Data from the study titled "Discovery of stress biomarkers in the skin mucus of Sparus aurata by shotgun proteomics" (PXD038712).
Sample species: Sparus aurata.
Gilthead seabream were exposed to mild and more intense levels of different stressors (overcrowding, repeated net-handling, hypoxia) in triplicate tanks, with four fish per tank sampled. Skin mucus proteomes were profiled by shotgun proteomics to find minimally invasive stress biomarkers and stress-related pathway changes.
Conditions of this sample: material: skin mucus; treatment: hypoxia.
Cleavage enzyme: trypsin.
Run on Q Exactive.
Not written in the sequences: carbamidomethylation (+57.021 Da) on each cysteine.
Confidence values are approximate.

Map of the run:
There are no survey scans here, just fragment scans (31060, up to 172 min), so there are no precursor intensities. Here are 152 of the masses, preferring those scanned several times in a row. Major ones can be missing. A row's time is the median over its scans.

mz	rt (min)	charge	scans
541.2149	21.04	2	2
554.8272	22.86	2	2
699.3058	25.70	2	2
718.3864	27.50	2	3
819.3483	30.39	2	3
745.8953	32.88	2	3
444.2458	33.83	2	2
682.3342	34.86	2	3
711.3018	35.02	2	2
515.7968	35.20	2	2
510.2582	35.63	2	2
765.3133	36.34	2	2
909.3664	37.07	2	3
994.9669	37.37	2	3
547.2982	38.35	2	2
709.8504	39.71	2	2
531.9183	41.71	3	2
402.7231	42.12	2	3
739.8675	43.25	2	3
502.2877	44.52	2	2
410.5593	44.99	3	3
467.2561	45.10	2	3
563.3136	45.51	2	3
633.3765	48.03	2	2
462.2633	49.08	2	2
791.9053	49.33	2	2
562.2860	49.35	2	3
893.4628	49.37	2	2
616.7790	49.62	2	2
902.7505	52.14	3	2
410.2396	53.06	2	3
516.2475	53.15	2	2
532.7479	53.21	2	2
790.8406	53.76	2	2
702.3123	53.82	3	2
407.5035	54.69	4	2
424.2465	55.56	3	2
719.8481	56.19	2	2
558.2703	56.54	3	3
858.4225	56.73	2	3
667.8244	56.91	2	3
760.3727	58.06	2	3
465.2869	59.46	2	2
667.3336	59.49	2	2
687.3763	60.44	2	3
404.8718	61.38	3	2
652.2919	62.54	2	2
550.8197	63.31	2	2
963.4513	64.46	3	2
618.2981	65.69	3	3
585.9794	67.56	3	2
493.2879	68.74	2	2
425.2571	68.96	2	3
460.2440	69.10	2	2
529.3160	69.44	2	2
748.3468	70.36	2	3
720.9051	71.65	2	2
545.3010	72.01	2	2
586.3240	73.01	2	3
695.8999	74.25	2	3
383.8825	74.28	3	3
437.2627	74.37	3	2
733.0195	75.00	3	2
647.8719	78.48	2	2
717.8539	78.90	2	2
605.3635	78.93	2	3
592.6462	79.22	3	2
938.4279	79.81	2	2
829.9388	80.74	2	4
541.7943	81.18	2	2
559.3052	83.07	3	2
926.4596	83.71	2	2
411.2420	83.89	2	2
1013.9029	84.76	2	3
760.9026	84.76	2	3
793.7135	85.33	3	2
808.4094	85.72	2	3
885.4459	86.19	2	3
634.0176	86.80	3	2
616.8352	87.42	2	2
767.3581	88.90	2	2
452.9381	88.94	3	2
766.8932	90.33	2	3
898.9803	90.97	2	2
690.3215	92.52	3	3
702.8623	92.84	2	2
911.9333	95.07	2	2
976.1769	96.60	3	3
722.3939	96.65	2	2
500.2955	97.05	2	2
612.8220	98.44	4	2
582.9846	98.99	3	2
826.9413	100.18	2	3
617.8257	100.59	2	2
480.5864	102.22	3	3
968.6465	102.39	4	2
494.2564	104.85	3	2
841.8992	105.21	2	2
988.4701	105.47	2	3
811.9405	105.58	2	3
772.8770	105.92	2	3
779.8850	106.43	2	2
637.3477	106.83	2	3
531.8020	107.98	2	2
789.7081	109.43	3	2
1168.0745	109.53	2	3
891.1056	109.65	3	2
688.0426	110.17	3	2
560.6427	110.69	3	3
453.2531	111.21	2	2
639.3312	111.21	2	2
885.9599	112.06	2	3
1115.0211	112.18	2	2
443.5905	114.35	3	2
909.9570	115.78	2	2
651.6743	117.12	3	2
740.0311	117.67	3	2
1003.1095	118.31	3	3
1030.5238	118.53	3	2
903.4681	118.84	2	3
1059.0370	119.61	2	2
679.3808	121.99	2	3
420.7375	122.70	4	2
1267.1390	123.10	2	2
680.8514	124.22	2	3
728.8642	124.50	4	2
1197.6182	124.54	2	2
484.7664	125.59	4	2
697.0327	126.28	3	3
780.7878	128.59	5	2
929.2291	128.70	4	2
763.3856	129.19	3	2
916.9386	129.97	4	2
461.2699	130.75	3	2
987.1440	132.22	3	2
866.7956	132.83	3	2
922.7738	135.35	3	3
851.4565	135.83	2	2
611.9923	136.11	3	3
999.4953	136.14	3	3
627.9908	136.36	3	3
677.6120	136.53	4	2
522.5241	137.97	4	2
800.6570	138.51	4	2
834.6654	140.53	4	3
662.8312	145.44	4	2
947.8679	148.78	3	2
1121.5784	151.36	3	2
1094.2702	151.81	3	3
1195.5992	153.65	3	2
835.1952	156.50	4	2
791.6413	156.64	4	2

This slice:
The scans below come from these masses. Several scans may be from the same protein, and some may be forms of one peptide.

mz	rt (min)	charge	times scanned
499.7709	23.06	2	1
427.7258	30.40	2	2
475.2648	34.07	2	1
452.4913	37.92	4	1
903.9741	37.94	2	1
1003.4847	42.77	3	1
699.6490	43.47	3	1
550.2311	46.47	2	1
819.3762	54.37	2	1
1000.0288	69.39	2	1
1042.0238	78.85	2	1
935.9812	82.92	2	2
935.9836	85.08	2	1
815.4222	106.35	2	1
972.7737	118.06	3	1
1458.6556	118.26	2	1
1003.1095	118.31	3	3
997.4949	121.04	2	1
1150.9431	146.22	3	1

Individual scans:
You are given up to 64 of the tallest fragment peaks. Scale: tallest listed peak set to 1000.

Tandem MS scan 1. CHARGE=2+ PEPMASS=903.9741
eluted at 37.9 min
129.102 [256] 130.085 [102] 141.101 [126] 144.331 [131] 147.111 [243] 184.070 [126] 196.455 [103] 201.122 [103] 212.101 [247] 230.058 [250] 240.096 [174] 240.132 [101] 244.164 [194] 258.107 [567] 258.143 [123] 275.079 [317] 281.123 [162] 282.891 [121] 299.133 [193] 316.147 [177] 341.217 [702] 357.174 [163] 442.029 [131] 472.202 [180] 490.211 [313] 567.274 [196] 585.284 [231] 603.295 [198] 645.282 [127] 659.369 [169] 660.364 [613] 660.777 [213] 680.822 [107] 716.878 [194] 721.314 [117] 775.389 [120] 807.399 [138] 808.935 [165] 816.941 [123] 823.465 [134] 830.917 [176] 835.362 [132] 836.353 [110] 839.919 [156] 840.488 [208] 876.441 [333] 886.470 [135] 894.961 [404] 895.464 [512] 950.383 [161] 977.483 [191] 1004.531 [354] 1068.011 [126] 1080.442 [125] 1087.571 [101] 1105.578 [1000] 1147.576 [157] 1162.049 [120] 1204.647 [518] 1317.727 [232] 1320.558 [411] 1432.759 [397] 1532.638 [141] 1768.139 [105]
Leading candidate: SSTVDLVTKTDERVEK
Confidence in the match: 99%
Not ruled out: none close
Protein: Inositol-1-monophosphatase (LOC115570187, A0A671WGG2)
Explained peaks:
m/z 1105.578: y9
m/z 660.364: y5
m/z 258.107: b3-H2O
m/z 1204.647: y10
m/z 895.464: precursor-NH3²⁺
m/z 894.961: precursor-H2O²⁺
m/z 1432.759: y12
m/z 1004.531: y8
m/z 876.441: y7
m/z 490.211: b5
m/z 129.102: y1-H2O
m/z 147.111: y1
m/z 1317.727: y11
m/z 585.284: b6-H2O
m/z 603.295: b6
m/z 472.202: b5-H2O
m/z 316.147: internal TVD
m/z 830.917: b15²⁺
m/z 659.369: y11²⁺
m/z 357.174: b4-H2O
m/z 1147.576: b11
m/z 258.143: y2-H2O
m/z 816.941: y14²⁺
m/z 775.389: y6
m/z 201.122: internal TV
m/z 130.085: y1-NH3
m/z 1087.571: y9-H2O

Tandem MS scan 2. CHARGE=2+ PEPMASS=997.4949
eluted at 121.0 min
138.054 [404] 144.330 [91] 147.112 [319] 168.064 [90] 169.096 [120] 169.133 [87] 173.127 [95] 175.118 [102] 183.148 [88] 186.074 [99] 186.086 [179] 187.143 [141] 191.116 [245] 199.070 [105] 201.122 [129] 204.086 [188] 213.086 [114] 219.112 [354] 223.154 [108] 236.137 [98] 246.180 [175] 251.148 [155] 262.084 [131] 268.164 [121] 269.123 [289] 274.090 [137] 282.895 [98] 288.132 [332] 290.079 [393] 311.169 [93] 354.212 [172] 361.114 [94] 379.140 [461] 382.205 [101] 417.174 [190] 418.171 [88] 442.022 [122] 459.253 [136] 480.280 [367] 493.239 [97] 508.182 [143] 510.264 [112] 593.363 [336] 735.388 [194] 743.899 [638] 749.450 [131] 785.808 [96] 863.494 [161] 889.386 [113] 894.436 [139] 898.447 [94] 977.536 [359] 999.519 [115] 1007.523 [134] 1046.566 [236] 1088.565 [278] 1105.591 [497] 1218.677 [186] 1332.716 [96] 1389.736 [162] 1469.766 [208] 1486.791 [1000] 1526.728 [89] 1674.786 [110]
Leading candidate: AFCEPGNIQNNGVLSFVK
Confidence in the match: 99%
Not ruled out: none close
Protein: Tyrosine--tRNA ligase (YARS1, A0A671U9T9)
Explained peaks:
m/z 1486.791: y14
m/z 743.899: y14²⁺
m/z 1105.591: y10
m/z 379.140: b3
m/z 290.079: internal CE
m/z 480.280: y4
m/z 977.536: y9
m/z 219.112: b2
m/z 593.363: y5
m/z 147.112: y1
m/z 269.123: internal PGN
m/z 1088.565: y10-NH3
m/z 191.116: a2
m/z 1469.766: y14-NH3
m/z 735.388: y14-NH3²⁺
m/z 1218.677: y11
m/z 246.180: y2
m/z 1389.736: y13
m/z 863.494: y8
m/z 508.182: b4
m/z 749.450: y7
m/z 262.084: internal CE-CO
m/z 201.122: internal LS
m/z 889.386: b8
m/z 510.264: internal PGNIQ
m/z 382.205: internal PGNI
m/z 1332.716: y12
m/z 173.127: internal LS-CO

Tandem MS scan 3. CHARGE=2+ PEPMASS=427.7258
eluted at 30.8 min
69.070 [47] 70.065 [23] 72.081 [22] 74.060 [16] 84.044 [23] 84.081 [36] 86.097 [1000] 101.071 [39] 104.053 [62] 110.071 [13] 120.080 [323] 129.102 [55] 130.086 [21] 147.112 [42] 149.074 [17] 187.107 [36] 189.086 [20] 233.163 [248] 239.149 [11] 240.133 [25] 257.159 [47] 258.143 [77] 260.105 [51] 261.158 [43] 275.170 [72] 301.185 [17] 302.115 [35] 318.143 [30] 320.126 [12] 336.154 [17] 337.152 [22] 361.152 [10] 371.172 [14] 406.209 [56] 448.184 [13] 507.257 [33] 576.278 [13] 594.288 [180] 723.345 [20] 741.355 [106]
Leading candidate: IFSTMQK
Confidence in the match: 99%
Not ruled out: none close
Protein: Inositol-1-monophosphatase (LOC115570187, A0A671WGG2)
Explained peaks:
m/z 86.097: immonium L/I
m/z 120.080: immonium F
m/z 233.163: a2
m/z 594.288: y5
m/z 741.355: y6
m/z 258.143: y2-NH3
m/z 275.170: y2
m/z 104.053: immonium M
m/z 406.209: y3
m/z 129.102: y1-H2O
m/z 260.105: internal MQ
m/z 257.159: y2-H2O
m/z 261.158: b2
m/z 147.112: y1
m/z 101.071: immonium Q
m/z 84.081: immonium K-NH3
m/z 302.115: internal STM-H2O
m/z 507.257: y4
m/z 318.143: internal FST-H2O
m/z 84.044: immonium Q-NH3
m/z 130.086: y1-NH3
m/z 723.345: y6-H2O
m/z 189.086: internal ST
m/z 336.154: internal FST
m/z 74.060: immonium T
m/z 576.278: y5-H2O
m/z 448.184: internal STMQ
m/z 320.126: internal STM
m/z 361.152: internal TMQ

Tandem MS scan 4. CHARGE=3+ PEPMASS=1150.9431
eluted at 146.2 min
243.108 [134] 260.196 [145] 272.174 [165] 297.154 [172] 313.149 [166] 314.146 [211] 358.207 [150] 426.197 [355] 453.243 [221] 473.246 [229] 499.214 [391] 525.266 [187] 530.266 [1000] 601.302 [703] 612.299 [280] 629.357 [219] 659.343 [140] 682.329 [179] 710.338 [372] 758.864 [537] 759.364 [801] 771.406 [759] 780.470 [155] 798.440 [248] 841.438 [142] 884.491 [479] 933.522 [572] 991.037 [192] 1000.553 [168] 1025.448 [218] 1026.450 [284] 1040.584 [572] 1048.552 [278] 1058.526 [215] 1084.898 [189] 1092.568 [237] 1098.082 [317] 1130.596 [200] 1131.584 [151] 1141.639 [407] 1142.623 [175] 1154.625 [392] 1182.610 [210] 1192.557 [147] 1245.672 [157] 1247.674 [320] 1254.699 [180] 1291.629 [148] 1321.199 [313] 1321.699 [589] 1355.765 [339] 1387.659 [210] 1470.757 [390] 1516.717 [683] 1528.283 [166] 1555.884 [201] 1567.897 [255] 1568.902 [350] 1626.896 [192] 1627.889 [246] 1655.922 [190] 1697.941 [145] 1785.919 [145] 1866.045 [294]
Leading candidate: VVPTNGELFWLVDDPAAASLTIQVERPGSGAKL
Confidence in the match: 90%
Not ruled out: none close
Protein: 6-phosphogluconolactonase (PGLS, A0A671XR35)
Explained peaks:
m/z 1321.699: y25²⁺ 13C
m/z 933.522: y19²⁺
m/z 1141.639: y11
m/z 1154.625: y23²⁺
m/z 499.214: internal PTNGE
m/z 1470.757: b13
m/z 1355.765: y13
m/z 1247.674: y24²⁺
m/z 1098.082: y22²⁺
m/z 1321.199: y25²⁺
m/z 1866.045: y19
m/z 612.299: internal PTNGEL
m/z 1048.552: y21²⁺
m/z 1627.889: y16 13C
m/z 629.357: y7
m/z 1555.884: y15
m/z 991.037: y20²⁺
m/z 1626.896: y16
m/z 1084.898: y31³⁺
m/z 1254.699: y12
m/z 313.149: internal PTN
m/z 1697.941: y17
m/z 260.196: y2

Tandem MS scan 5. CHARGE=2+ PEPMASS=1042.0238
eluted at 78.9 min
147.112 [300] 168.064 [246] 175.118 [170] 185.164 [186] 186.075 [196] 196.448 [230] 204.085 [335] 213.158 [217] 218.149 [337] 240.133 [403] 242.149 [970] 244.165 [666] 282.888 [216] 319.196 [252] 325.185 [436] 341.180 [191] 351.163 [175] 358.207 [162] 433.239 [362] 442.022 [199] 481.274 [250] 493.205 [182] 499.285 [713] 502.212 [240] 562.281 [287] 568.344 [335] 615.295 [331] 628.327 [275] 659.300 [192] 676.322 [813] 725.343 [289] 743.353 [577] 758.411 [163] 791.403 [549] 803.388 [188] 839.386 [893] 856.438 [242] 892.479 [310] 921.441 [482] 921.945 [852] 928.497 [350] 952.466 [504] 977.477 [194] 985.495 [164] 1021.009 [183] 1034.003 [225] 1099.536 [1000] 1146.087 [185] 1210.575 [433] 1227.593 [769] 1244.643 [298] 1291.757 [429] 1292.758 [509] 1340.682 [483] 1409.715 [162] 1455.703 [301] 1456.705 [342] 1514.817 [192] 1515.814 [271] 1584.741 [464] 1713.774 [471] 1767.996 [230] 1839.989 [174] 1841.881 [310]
Leading candidate: LQKEEDIQFLYNENTAK
Confidence in the match: 99%
Not ruled out: none close
Protein: Isoleucine--tRNA ligase, cytoplasmic (IARS1, A0A671U5C9)
Explained peaks:
m/z 1099.536: y9
m/z 242.149: b2
m/z 839.386: y7
m/z 921.945: y15²⁺ 13C
m/z 676.322: y6
m/z 1227.593: y10
m/z 499.285: b4
m/z 743.353: b6
m/z 952.466: y8
m/z 1340.682: y11
m/z 921.441: y15²⁺
m/z 1713.774: y14
m/z 1584.741: y13
m/z 1210.575: y10-NH3
m/z 433.239: y4
m/z 1456.705: y12 13C
m/z 218.149: y2
m/z 1841.881: y15
m/z 1455.703: y12
m/z 147.112: y1
m/z 1244.643: b10
m/z 725.343: b6-H2O
m/z 562.281: y5
m/z 628.327: b5
m/z 319.196: y3
m/z 481.274: b4-H2O
m/z 856.438: b7
m/z 502.212: internal KEED
m/z 659.300: y6-NH3

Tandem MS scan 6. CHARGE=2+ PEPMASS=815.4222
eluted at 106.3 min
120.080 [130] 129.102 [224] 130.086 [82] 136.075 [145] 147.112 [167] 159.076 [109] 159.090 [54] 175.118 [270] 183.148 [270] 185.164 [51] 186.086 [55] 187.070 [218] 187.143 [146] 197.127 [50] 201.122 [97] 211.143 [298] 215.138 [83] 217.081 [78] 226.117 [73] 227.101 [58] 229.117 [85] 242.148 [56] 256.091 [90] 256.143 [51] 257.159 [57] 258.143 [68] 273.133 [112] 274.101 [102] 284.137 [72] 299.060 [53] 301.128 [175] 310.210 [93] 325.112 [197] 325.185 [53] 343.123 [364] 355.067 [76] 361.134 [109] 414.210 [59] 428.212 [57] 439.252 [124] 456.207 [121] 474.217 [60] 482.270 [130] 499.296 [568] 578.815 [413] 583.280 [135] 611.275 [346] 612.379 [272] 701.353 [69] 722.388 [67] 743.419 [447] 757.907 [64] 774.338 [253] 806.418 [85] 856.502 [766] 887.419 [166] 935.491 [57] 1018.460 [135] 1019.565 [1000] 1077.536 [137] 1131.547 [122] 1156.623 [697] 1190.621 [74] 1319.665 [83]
Leading candidate: DASSIHYLMLPQVR
Confidence in the match: 99%
Not ruled out: none close
Protein: Isoleucine--tRNA ligase, cytoplasmic (IARS1, A0A671U5C9)
Explained peaks:
m/z 1019.565: y8
m/z 856.502: y7
m/z 1156.623: y9
m/z 499.296: y4
m/z 743.419: y6
m/z 578.815: y9²⁺
m/z 343.123: b4-H2O
m/z 611.275: b6
m/z 211.143: internal LP
m/z 612.379: y5
m/z 183.148: internal LP-CO
m/z 175.118: y1
m/z 774.338: b7
m/z 187.070: b2
m/z 301.128: internal HY
m/z 887.419: b8
m/z 136.075: immonium Y
m/z 1018.460: b9
m/z 583.280: a6
m/z 482.270: y4-NH3
m/z 1131.547: b10
m/z 456.207: b5-H2O
m/z 273.133: internal HY-CO
m/z 361.134: b4
m/z 159.076: a2
m/z 274.101: b3
m/z 201.122: internal SI
m/z 256.091: b3-H2O
m/z 806.418: precursor-H2O²⁺
m/z 226.117: internal PQ
m/z 722.388: y12²⁺
m/z 757.907: y13²⁺
m/z 474.217: b5
m/z 414.210: internal IHY
m/z 257.159: y2-NH3
m/z 325.185: internal PQV

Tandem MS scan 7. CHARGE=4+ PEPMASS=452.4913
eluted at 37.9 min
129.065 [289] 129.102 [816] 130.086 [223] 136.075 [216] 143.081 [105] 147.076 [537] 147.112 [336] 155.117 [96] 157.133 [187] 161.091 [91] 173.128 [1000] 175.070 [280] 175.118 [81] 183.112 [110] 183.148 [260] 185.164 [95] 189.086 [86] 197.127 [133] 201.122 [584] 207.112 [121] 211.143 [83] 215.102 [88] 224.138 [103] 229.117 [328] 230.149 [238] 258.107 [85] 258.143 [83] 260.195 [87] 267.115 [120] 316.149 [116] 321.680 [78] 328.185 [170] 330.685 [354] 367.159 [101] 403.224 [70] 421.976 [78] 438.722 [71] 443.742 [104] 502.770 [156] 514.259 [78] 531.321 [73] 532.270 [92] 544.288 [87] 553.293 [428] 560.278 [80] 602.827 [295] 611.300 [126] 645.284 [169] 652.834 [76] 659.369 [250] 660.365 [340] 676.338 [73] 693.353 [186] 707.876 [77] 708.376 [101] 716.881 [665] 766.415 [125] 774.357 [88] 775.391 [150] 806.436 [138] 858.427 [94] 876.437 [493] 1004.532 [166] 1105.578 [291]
Same neutral mass as scan 1, in a different charge state and at about the same time. Shared peaks include that scan's y1, y5, y6, y7, y8, y9 and y11²⁺.
Leading candidate: SSTVDLVTKTDERVEK
Confidence in the match: 99%
Not ruled out: none close
Protein: Inositol-1-monophosphatase (LOC115570187, A0A671WGG2)
Explained peaks:
m/z 173.128: internal TV-CO
m/z 129.102: y1-H2O
m/z 716.881: y12²⁺
m/z 201.122: internal TV
m/z 147.076: a2
m/z 876.437: y7
m/z 553.293: y9²⁺
m/z 330.685: y5²⁺
m/z 660.365: y5
m/z 147.112: y1
m/z 229.117: internal DL
m/z 602.827: y10²⁺
m/z 1105.578: y9
m/z 175.070: b2
m/z 659.369: y11²⁺
m/z 230.149: internal TK
m/z 130.086: y1-NH3
m/z 328.185: internal VDL
m/z 1004.532: y8
m/z 502.770: y8²⁺
m/z 775.391: y6
m/z 766.415: y13²⁺
m/z 316.149: internal TVD
m/z 183.112: internal TV-H2O
m/z 708.376: y12-H2O²⁺ 13C
m/z 858.427: y7-H2O
m/z 161.091: internal ST-CO
m/z 215.102: internal VD
m/z 544.288: y9-H2O²⁺
m/z 189.086: internal ST
m/z 258.107: b3-H2O
m/z 258.143: y2-H2O
m/z 321.680: y5-H2O²⁺
m/z 514.259: internal ERVE
m/z 707.876: y12-H2O²⁺
m/z 531.321: y4
m/z 438.722: y7²⁺

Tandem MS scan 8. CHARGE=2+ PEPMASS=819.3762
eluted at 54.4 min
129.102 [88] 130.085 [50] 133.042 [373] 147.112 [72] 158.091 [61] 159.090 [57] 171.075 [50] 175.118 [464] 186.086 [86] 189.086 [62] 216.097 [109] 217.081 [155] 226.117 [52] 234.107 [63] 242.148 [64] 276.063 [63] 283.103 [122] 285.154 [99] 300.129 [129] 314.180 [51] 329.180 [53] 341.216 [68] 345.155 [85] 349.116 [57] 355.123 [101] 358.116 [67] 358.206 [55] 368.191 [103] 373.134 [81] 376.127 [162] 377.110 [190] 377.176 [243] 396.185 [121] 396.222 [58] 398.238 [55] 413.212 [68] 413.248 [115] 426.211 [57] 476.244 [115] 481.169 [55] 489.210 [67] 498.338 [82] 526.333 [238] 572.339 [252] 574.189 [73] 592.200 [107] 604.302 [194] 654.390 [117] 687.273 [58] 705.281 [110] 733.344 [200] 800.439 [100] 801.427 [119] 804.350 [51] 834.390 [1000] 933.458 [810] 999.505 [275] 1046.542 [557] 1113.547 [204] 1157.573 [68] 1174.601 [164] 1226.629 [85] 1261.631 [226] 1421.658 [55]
Leading candidate: TDCSQLVTEQVSDR
Confidence in the match: 99%
Not ruled out: none close
Protein: SUEL-type lectin domain-containing protein (LOC115584335, A0A671U3B8)
Explained peaks:
m/z 834.390: y7
m/z 933.458: y8
m/z 1046.542: y9
m/z 175.118: y1
m/z 133.042: immonium C(cam)
m/z 377.176: y3
m/z 1261.631: y11
m/z 733.344: y6
m/z 604.302: y5
m/z 377.110: b3
m/z 1174.601: y10
m/z 376.127: internal CSQ
m/z 217.081: b2
m/z 476.244: y4
m/z 705.281: b6
m/z 216.097: internal SQ
m/z 592.200: b5
m/z 574.189: b5-H2O
m/z 1157.573: y10-NH3
m/z 341.216: internal QLV
m/z 489.210: internal CSQL
m/z 358.116: internal CSQ-H2O
m/z 242.148: internal QL
m/z 276.063: internal DC
m/z 189.086: a2
m/z 158.091: y1-NH3
m/z 687.273: b6-H2O
m/z 349.116: a3
m/z 1421.658: y12
m/z 329.180: internal SQL
m/z 804.350: b7
Probable co-eluting peptide: QGNIINPSQDPQLSK (2+), giving y1 147.112, b2 186.086, b3 300.129, b4 413.212, y5 572.339, y9 999.505, y10 1113.547, y11 1226.629

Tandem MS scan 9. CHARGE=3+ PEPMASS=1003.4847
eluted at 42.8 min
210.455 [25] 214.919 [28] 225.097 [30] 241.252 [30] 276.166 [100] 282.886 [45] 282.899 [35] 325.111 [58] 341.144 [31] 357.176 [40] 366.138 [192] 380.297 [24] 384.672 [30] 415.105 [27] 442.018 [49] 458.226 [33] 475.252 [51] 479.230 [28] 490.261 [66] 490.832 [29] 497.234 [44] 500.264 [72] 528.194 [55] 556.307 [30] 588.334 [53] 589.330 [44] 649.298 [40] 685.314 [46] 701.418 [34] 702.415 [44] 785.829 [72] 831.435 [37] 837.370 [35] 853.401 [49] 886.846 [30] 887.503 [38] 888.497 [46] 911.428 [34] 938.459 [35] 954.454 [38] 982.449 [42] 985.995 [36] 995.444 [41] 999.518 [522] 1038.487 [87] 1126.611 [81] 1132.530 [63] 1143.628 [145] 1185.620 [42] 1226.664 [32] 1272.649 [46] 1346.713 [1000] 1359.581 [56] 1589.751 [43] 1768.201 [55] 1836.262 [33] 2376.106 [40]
Leading candidate: TSPAPSGSPAGQPSPSQTTSSVPANQVQSQK
Confidence in the match: 90%
Not ruled out: none close
Protein: SH3 domain-containing protein 19-like (LOC115589915, A0A671TLS4)
Explained peaks:
m/z 999.518: y9
m/z 1038.487: b12
m/z 500.264: y9²⁺
m/z 490.261: y4
m/z 853.401: b10
m/z 685.314: b8
m/z 1272.649: y12
m/z 589.330: y5
m/z 497.234: internal PSPSQ
m/z 1185.620: y11
m/z 357.176: b4
m/z 831.435: y7
m/z 985.995: y19²⁺

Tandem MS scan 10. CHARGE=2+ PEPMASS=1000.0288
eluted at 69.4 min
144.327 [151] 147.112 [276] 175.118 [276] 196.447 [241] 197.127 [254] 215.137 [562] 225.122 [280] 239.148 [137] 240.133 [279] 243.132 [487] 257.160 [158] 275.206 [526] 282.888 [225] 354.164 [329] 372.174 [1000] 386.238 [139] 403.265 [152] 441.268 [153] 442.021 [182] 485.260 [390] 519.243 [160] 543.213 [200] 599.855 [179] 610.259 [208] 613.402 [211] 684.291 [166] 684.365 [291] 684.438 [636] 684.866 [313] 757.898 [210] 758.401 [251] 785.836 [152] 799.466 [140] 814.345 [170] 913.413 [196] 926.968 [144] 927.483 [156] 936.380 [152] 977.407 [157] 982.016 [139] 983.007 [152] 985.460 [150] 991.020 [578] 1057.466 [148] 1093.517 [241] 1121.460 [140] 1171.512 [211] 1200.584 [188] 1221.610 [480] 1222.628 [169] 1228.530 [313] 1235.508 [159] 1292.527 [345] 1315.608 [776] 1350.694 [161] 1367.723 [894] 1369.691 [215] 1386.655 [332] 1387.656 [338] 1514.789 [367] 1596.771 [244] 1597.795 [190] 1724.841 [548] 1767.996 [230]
Leading candidate: EIEIFPAERDDAPIQKK
Confidence in the match: 99%
Not ruled out: none close
Protein: Inositol-1-monophosphatase (LOC115570187, A0A671WGG2)
Explained peaks:
m/z 372.174: b3
m/z 1367.723: y12
m/z 1315.608: b11
m/z 684.438: y6
m/z 991.020: precursor-H2O²⁺
m/z 215.137: a2
m/z 1724.841: b15
m/z 275.206: y2
m/z 243.132: b2
m/z 485.260: b4
m/z 1514.789: y13
m/z 1387.656: b12 13C
m/z 1386.655: b12
m/z 354.164: b3-H2O
m/z 684.866: y12²⁺ 13C
m/z 684.365: y12²⁺
m/z 225.122: b2-H2O
m/z 147.112: y1
m/z 758.401: y13²⁺ 13C
m/z 1596.771: b14
m/z 613.402: y5
m/z 757.898: y13²⁺
m/z 1200.584: b10
m/z 684.291: internal PAERDD
m/z 1350.694: y12-NH3
m/z 257.160: internal QK
m/z 403.265: y3
m/z 926.968: b16²⁺
m/z 799.466: y7
m/z 386.238: y3-NH3

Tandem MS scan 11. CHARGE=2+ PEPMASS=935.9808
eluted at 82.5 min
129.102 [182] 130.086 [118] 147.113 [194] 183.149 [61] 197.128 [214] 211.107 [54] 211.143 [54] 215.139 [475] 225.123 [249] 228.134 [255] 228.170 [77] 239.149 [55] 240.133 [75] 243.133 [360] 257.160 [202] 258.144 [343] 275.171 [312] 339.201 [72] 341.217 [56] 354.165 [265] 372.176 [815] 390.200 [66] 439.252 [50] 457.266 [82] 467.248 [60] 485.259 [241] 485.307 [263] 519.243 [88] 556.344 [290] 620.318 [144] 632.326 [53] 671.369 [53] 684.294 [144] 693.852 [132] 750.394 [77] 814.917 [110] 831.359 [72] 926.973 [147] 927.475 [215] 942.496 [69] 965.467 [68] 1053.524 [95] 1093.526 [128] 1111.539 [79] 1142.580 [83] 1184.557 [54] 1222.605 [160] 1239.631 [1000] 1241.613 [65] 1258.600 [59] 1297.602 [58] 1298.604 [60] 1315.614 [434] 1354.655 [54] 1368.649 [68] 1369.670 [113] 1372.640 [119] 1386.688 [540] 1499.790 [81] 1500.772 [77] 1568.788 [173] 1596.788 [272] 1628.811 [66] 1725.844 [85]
Relative to scan 10, the neutral mass is about 128.10 Da lighter. Recurring here: that scan's b2, b3, b4, b11, b14 and y1. Moved by the same mass: scan 10's y3 to 275.171 (y2 here), y5 to 485.307 (y4 here), y6 to 556.344 (y5 here), y7 to 671.369 (y6 here), y12 to 1239.631 (y11 here).
Leading candidate: EIEIFPAERDDAPIQK
Confidence in the match: 99%
Not ruled out: none close
Protein: Inositol-1-monophosphatase (LOC115570187, A0A671WGG2)
Explained peaks:
m/z 1239.631: y11
m/z 372.176: b3
m/z 1386.688: y12
m/z 215.139: a2
m/z 1315.614: b11
m/z 243.133: b2
m/z 258.144: y2-NH3
m/z 275.171: y2
m/z 556.344: y5
m/z 1596.788: b14
m/z 354.165: b3-H2O
m/z 485.307: y4
m/z 225.123: b2-H2O
m/z 485.259: b4
m/z 927.475: precursor-H2O²⁺ 13C
m/z 257.160: y2-H2O
m/z 147.113: y1
m/z 129.102: y1-H2O
m/z 1568.788: a14
m/z 1222.605: y11-NH3
m/z 926.973: precursor-H2O²⁺
m/z 684.294: internal PAERDD
m/z 620.318: y11²⁺
m/z 693.852: y12²⁺
m/z 130.086: y1-NH3
m/z 1369.670: y12-NH3
m/z 814.917: y14²⁺
m/z 1053.524: y9-H2O
m/z 1142.580: y10
m/z 457.266: a4
m/z 1499.790: y13
m/z 750.394: y13²⁺
m/z 339.201: internal PIQ
m/z 942.496: y8
m/z 1368.649: b12-H2O
m/z 390.200: internal EIF
m/z 1628.811: y14
m/z 183.149: internal PI-CO
m/z 1298.604: b11-H2O 13C
m/z 467.248: b4-H2O
m/z 1297.602: b11-H2O
m/z 211.143: internal PI
m/z 671.369: y6
m/z 632.326: b5

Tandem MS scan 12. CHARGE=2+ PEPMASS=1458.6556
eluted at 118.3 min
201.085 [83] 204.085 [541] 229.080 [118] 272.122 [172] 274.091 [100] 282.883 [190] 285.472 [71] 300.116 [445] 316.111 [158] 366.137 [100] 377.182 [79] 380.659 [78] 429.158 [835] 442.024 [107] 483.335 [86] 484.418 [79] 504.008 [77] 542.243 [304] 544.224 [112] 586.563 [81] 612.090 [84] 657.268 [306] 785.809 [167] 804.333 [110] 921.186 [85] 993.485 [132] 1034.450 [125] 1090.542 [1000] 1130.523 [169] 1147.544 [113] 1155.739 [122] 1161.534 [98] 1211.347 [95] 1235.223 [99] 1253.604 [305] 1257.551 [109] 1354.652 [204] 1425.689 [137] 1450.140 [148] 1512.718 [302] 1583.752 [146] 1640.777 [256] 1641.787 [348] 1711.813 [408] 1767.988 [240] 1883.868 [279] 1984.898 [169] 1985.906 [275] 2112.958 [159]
Leading candidate: [+42.0106]-ADAELDFQTGDAGASATYPMQCSALRK
Confidence in the match: 99%
Not ruled out: none close
Protein: Eukaryotic translation initiation factor 5A (EIF5A, A0A671W771)
Explained peaks:
m/z 1090.542: y9
m/z 429.158: b4
m/z 300.116: b3
m/z 1711.813: y16
m/z 1641.787: y15 13C
m/z 657.268: b6
m/z 1253.604: y10
m/z 542.243: b5
m/z 1512.718: y13
m/z 1883.868: y18
m/z 1985.906: y19 13C
m/z 1640.777: y15
m/z 1354.652: y11
m/z 272.122: a3
m/z 1130.523: y21²⁺
m/z 1984.898: y19
m/z 2112.958: y20
m/z 316.111: internal DAE
m/z 1450.140: precursor-NH3²⁺
m/z 1583.752: y14
m/z 1425.689: y12
m/z 993.485: y8
m/z 229.080: b2
m/z 804.333: b7
m/z 201.085: a2
m/z 377.182: internal FQT

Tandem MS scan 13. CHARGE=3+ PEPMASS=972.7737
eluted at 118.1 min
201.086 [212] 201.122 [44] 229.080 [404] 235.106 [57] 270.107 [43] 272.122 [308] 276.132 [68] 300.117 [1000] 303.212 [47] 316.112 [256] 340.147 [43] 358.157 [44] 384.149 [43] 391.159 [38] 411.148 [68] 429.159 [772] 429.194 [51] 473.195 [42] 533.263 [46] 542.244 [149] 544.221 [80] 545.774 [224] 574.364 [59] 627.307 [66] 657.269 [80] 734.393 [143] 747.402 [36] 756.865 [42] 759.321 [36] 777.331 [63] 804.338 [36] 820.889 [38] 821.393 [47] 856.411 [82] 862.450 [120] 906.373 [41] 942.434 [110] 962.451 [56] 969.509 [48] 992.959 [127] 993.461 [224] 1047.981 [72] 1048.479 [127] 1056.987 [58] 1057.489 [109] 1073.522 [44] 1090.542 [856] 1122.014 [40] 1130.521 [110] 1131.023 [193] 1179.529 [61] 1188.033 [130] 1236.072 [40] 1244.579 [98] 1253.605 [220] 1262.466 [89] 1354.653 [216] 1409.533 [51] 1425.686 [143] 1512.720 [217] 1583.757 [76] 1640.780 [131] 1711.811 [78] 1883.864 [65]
Same neutral mass as scan 12, at another charge and at about the same time. Recurring here: that scan's y11, y12, y13, y14, y15, y16, y18 and y21²⁺.
Leading candidate: [+42.0106]-ADAELDFQTGDAGASATYPMQCSALRK
Confidence in the match: 99%
Not ruled out: none close
Protein: Eukaryotic translation initiation factor 5A (EIF5A, A0A671W771)
Explained peaks:
m/z 300.117: b3
m/z 1090.542: y9
m/z 429.159: b4
m/z 229.080: b2
m/z 272.122: a3
m/z 316.112: internal DAE
m/z 993.461: y19²⁺ 13C
m/z 545.774: y9²⁺
m/z 1253.605: y10
m/z 1512.720: y13
m/z 1354.653: y11
m/z 201.086: a2
m/z 1131.023: y21²⁺ 13C
m/z 542.244: b5
m/z 734.393: y6
m/z 1425.686: y12
m/z 1640.780: y15
m/z 1188.033: y22²⁺
m/z 1048.479: y20-NH3²⁺
m/z 992.959: y19²⁺
m/z 862.450: y7
m/z 1130.521: y21²⁺
m/z 942.434: y18²⁺
m/z 1057.489: y20²⁺ 13C
m/z 1244.579: y23²⁺
m/z 856.411: y16²⁺
m/z 657.269: b6
m/z 1711.811: y16
m/z 1583.757: y14
m/z 1047.981: y20-H2O²⁺
m/z 276.132: internal FQ
m/z 411.148: b4-H2O
m/z 627.307: y10²⁺
m/z 1883.864: y18
m/z 1179.529: y22-NH3²⁺
m/z 574.364: y5
m/z 1056.987: y20²⁺
m/z 429.194: internal DAEL
m/z 821.393: y15²⁺ 13C
m/z 303.212: y2
m/z 1073.522: y9-NH3
m/z 358.157: internal ELD
m/z 340.147: internal ELD-H2O
m/z 756.865: y13²⁺
m/z 1122.014: y21-NH3²⁺
m/z 1236.072: y23-NH3²⁺
m/z 820.889: y15²⁺
m/z 391.159: internal DFQ
m/z 804.338: b7

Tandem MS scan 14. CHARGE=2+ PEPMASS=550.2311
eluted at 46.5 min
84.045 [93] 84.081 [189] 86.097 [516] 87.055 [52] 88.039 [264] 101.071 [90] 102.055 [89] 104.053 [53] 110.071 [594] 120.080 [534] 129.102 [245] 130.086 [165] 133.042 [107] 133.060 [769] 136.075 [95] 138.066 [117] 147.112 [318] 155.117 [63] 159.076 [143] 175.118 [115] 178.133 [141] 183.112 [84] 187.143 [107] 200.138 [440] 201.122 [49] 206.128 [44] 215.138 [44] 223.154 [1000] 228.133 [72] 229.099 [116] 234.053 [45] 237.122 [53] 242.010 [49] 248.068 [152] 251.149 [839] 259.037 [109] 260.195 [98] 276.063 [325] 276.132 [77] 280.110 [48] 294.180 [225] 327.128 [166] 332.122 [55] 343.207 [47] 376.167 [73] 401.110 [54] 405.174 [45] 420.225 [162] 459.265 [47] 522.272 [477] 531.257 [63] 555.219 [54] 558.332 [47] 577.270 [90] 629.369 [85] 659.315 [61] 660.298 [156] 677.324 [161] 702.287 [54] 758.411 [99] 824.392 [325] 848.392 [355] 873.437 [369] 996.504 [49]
Leading candidate: DCFQECLK
Confidence in the match: 99%
Not ruled out: none close
Protein: Isoleucine--tRNA ligase, cytoplasmic (IARS1, A0A671U5C9)
Explained peaks:
m/z 120.080: immonium F
m/z 86.097: immonium L/I
m/z 824.392: y6
m/z 276.063: b2
m/z 147.112: y1
m/z 88.039: a1
m/z 129.102: y1-H2O
m/z 84.081: immonium K-NH3
m/z 130.086: y1-NH3
m/z 420.225: y3
m/z 677.324: y5
m/z 660.298: y5-NH3
m/z 248.068: a2
m/z 133.042: immonium C(cam)
m/z 260.195: y2
m/z 84.045: immonium E-H2O
m/z 101.071: immonium Q
m/z 102.055: immonium E
m/z 531.257: y4-H2O
m/z 659.315: y5-H2O
m/z 405.174: internal FQE

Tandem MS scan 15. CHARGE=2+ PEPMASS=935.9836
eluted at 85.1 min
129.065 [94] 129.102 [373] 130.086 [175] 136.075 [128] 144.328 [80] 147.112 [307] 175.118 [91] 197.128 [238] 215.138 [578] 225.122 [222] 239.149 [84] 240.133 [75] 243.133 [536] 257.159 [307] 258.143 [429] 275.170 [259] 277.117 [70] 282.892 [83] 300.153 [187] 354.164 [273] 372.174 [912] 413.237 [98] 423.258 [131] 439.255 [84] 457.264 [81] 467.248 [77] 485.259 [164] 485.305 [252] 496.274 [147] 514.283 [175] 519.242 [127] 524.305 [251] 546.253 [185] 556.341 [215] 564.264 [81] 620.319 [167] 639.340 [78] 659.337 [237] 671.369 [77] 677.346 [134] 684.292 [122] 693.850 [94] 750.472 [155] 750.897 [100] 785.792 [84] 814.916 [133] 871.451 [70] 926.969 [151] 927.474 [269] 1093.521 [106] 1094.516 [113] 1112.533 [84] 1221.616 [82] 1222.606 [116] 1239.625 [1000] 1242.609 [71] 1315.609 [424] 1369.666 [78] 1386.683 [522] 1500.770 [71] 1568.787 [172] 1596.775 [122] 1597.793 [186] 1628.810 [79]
Same precursor as scan 11, but 3 min later. Shared peaks include scan 11's y5, y6, y11, y11²⁺, y12, y12²⁺, y14 and y14²⁺.
Leading candidate: EIEIFPAERDDAPIQK
Confidence in the match: 99%
Not ruled out: none close
Protein: Inositol-1-monophosphatase (LOC115570187, A0A671WGG2)
Explained peaks:
m/z 1239.625: y11
m/z 372.174: b3
m/z 215.138: a2
m/z 243.133: b2
m/z 1386.683: y12
m/z 258.143: y2-NH3
m/z 1315.609: b11
m/z 129.102: y1-H2O
m/z 257.159: y2-H2O
m/z 147.112: y1
m/z 354.164: b3-H2O
m/z 927.474: precursor-H2O²⁺ 13C
m/z 275.170: y2
m/z 485.305: y4
m/z 225.122: b2-H2O
m/z 556.341: y5
m/z 130.086: y1-NH3
m/z 1568.787: a14
m/z 620.319: y11²⁺
m/z 485.259: b4
m/z 926.969: precursor-H2O²⁺
m/z 814.916: y14²⁺
m/z 684.292: internal PAERDD
m/z 1596.775: b14
m/z 1222.606: y11-NH3
m/z 693.850: y12²⁺
m/z 1221.616: y11-H2O
m/z 457.264: a4
m/z 1628.810: y14
m/z 1369.666: y12-NH3
m/z 467.248: b4-H2O
m/z 671.369: y6
m/z 871.451: y15²⁺

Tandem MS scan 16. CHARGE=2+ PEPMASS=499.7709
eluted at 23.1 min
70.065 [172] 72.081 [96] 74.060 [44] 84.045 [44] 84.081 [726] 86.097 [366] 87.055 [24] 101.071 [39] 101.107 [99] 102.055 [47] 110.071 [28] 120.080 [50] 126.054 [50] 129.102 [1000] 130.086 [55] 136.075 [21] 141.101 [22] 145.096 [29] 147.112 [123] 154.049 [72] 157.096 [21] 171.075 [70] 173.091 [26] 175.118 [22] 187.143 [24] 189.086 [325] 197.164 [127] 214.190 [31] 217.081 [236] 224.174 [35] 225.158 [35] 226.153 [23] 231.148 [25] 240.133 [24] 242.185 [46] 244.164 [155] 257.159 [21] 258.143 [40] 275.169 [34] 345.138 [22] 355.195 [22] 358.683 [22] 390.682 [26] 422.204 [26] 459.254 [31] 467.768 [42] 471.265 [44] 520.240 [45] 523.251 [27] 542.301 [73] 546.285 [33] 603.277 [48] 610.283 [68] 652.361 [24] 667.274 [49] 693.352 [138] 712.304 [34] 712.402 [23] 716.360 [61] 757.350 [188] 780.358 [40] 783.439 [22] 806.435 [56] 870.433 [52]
Leading candidate: KIFSTM[+15.9949]QK
Confidence in the match: 99%
Not ruled out: none close
Protein: Inositol-1-monophosphatase (LOC115570187, A0A671WGG2)
Explained peaks:
m/z 129.102: y1-H2O
m/z 84.081: immonium K-NH3
m/z 86.097: immonium L/I
m/z 757.350: y6
m/z 693.352: y6-CH4SO
m/z 147.112: y1
m/z 101.107: a1
m/z 610.283: y5
m/z 806.435: y7-CH4SO
m/z 130.086: y1-NH3
m/z 870.433: y7
m/z 120.080: immonium F
m/z 242.185: b2
m/z 84.045: immonium Q-NH3
m/z 74.060: immonium T
m/z 467.768: precursor-CH4SO²⁺
m/z 258.143: y2-NH3
m/z 101.071: immonium Q
m/z 224.174: b2-H2O
m/z 225.158: b2-NH3
m/z 275.169: y2
m/z 546.285: y5-CH4SO
m/z 459.254: b4-NH3
m/z 214.190: a2
m/z 523.251: y4
m/z 422.204: y3
m/z 257.159: y2-H2O

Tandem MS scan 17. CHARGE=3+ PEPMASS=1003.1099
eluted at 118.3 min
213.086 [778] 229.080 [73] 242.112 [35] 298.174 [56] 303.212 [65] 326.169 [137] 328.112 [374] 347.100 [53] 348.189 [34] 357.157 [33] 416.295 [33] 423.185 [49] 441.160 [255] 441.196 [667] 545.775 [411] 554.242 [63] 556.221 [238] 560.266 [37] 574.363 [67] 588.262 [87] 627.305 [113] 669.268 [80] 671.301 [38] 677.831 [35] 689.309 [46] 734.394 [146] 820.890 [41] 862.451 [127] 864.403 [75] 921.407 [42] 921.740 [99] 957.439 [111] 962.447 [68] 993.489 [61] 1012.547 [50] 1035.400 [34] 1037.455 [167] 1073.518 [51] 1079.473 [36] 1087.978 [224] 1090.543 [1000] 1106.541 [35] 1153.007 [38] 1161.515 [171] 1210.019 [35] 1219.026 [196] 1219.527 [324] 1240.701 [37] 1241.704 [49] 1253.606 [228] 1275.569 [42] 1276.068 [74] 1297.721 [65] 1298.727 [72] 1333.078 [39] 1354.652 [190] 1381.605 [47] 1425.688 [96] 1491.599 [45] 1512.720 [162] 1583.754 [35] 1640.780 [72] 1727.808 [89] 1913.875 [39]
Leading candidate: MADAELDFQ[+0.9840]TGDAGASATYPMQCSALRK selected as M+1
Confidence in the match: 45%
Not ruled out: MADAELDFQTGDAGASATYPMQCSALRK selected as M+2 [45%]
Deamidation and a 13C precursor both add about 1 Da.
Protein: Eukaryotic translation initiation factor 5A (EIF5A, A0A671W771)
Explained peaks (first sequence):
m/z 1090.543: y9
m/z 545.775: y9²⁺
m/z 1253.606: y10
m/z 1354.652: y11
m/z 1512.720: y13
m/z 734.394: y6
m/z 862.451: y7
m/z 627.305: y10²⁺
m/z 1425.688: y12
m/z 1640.780: y15
m/z 574.363: y5
m/z 303.212: y2
m/z 993.489: y8
m/z 1073.518: y9-NH3
m/z 423.185: internal SATY
m/z 820.890: y15²⁺
m/z 677.831: y11²⁺
m/z 1583.754: y14
m/z 416.295: y3
m/z 357.157: internal PMQ

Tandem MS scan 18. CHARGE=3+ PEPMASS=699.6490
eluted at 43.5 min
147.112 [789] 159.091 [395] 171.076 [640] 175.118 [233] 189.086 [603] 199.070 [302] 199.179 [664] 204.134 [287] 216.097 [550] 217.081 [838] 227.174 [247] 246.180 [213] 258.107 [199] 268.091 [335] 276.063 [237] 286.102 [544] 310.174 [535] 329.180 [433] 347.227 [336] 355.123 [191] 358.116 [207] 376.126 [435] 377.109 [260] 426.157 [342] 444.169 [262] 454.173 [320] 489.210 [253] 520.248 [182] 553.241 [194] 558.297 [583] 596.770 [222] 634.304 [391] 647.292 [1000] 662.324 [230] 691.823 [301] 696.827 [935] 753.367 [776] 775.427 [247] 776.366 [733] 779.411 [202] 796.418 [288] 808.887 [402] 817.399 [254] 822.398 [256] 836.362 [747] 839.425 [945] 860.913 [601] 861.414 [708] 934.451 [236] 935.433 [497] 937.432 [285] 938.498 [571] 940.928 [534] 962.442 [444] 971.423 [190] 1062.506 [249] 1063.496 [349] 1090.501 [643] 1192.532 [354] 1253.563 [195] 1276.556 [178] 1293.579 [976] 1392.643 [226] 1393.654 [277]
Relative to scan 8, this peptide measures about 459.19 Da heavier. The peaks in common include that scan's b2 and b3. Moved by the same mass: that scan's y1 to 634.304 (y5 here), y3 to 836.362 (y7 here), y4 to 935.433 (y8 here), y5 to 1063.496 (y9 here), y6 to 1192.532 (y10 here).
Leading candidate: TDCSQLVTEQVSDRCNGK
Confidence in the match: 99%
Not ruled out: none close
Protein: SUEL-type lectin domain-containing protein (LOC115584335, A0A671U3B8)
Explained peaks:
m/z 647.292: y11²⁺
m/z 1293.579: y11
m/z 696.827: y12²⁺
m/z 217.081: b2
m/z 147.112: y1
m/z 753.367: y13²⁺
m/z 836.362: y7
m/z 861.414: y15²⁺ 13C
m/z 189.086: a2
m/z 860.913: y15²⁺
m/z 216.097: internal SQ
m/z 940.928: y16²⁺
m/z 935.433: y8
m/z 376.126: internal CSQ
m/z 329.180: internal SQL
m/z 808.887: y14-NH3²⁺
m/z 634.304: y5
m/z 1192.532: y10
m/z 1063.496: y9
m/z 199.070: b2-H2O
m/z 204.134: y2
m/z 1393.654: y12 13C
m/z 377.109: b3
m/z 817.399: y14²⁺
m/z 489.210: internal CSQL
m/z 276.063: internal DC
m/z 1392.643: y12
m/z 596.770: y10²⁺
m/z 358.116: internal CSQ-H2O
m/z 258.107: internal EQ
m/z 1276.556: y11-NH3

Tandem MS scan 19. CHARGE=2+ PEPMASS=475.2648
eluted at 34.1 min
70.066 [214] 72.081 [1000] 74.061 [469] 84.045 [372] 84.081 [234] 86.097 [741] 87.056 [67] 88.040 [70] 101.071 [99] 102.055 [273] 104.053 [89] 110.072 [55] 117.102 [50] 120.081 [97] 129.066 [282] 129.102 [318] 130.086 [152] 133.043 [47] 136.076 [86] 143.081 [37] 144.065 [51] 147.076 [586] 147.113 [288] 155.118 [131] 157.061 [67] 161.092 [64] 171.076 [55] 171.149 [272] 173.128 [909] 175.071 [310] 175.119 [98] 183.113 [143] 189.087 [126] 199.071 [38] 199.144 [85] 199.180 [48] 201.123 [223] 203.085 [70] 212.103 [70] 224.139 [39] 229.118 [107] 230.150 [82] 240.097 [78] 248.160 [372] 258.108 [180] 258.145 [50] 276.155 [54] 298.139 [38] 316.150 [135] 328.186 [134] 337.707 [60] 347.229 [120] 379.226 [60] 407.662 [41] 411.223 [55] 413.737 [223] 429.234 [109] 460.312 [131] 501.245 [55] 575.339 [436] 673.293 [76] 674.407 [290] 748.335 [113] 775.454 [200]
Relative to scan 1, this peptide measures about 857.42 Da lighter. Recurring here: that scan's y1. Moved by the same mass: scan 1's y9 to 248.160 (y2 here), y10 to 347.229 (y3 here), y11 to 460.312 (y4 here), y12 to 575.339 (y5 here).
Leading candidate: SSTVDLVTK
Confidence in the match: 99%
Not ruled out: none close
Protein: Inositol-1-monophosphatase (LOC115570187, A0A671WGG2)
Explained peaks:
m/z 72.081: immonium V
m/z 173.128: internal TV-CO
m/z 86.097: immonium L/I
m/z 147.076: a2
m/z 74.061: immonium T
m/z 575.339: y5
m/z 248.160: y2
m/z 129.102: y1-H2O
m/z 175.071: b2
m/z 674.407: y6
m/z 147.113: y1
m/z 84.081: immonium K-NH3
m/z 201.123: internal TV
m/z 775.454: y7
m/z 258.108: b3-H2O
m/z 130.086: y1-NH3
m/z 183.113: internal TV-H2O
m/z 316.150: internal TVD
m/z 328.186: internal VDL
m/z 460.312: y4
m/z 189.087: internal ST
m/z 347.229: y3
m/z 429.234: internal TVDL
m/z 229.118: internal DL
m/z 230.150: y2-H2O
m/z 88.040: immonium D
m/z 157.061: b2-H2O
m/z 161.092: internal ST-CO
m/z 379.226: y7-H2O²⁺
m/z 337.707: y6²⁺
m/z 171.076: internal ST-H2O
m/z 298.139: internal TVD-H2O

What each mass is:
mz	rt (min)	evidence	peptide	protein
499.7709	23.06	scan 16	KIFSTM[+15.9949]QK	Inositol-1-monophosphatase (A0A671WGG2)
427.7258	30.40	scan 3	IFSTMQK	Inositol-1-monophosphatase (A0A671WGG2)
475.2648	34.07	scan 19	SSTVDLVTK	Inositol-1-monophosphatase (A0A671WGG2)
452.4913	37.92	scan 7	SSTVDLVTKTDERVEK	Inositol-1-monophosphatase (A0A671WGG2)
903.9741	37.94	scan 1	SSTVDLVTKTDERVEK	Inositol-1-monophosphatase (A0A671WGG2)
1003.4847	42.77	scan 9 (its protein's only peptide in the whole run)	TSPAPSGSPAGQPSPSQTTSSVPANQVQSQK	SH3 domain-containing protein 19-like (A0A671TLS4) (rests on one peptide)
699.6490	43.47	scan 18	TDCSQLVTEQVSDRCNGK	SUEL-type lectin domain-containing protein (A0A671U3B8)
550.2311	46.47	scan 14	DCFQECLK	IARS1
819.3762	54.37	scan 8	TDCSQLVTEQVSDR	SUEL-type lectin domain-containing protein (A0A671U3B8)
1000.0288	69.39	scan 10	EIEIFPAERDDAPIQKK	Inositol-1-monophosphatase (A0A671WGG2)
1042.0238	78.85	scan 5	LQKEEDIQFLYNENTAK	IARS1
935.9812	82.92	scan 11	EIEIFPAERDDAPIQK	Inositol-1-monophosphatase (A0A671WGG2)
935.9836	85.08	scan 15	EIEIFPAERDDAPIQK	Inositol-1-monophosphatase (A0A671WGG2)
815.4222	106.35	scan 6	DASSIHYLMLPQVR	IARS1
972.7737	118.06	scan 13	[+42.0106]-ADAELDFQTGDAGASATYPMQCSALRK	EIF5A
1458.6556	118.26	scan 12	[+42.0106]-ADAELDFQTGDAGASATYPMQCSALRK	EIF5A
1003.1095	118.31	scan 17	MADAELDFQ[+0.9840]TGDAGASATYPMQCSALRK selected as M+1 (uncertain)	EIF5A
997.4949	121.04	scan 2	AFCEPGNIQNNGVLSFVK	YARS1
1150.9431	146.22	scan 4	VVPTNGELFWLVDDPAAASLTIQVERPGSGAKL	PGLS

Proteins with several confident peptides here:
- Scans 1, 3, 7, 10, 11, 15, 16 and 19: 6 peptides of Inositol-1-monophosphatase (LOC115570187, A0A671WGG2). These scans cover residues 38-53, 177-184 and 268-284 of its 284 residues.
- Scans 5, 6 and 14: 3 peptides of Isoleucine--tRNA ligase, cytoplasmic (IARS1, A0A671U5C9). These scans cover residues 52-59, 696-712 and 823-836 of its 1294 residues.
- Scans 8 and 18: 2 peptides of SUEL-type lectin domain-containing protein (LOC115584335, A0A671U3B8). These scans cover residues 191-208 of its 286 residues.
- Scans 12, 13 and 17: 2 peptides of Eukaryotic translation initiation factor 5A (EIF5A, A0A671W771). These scans cover residues 1-28 of its 155 residues.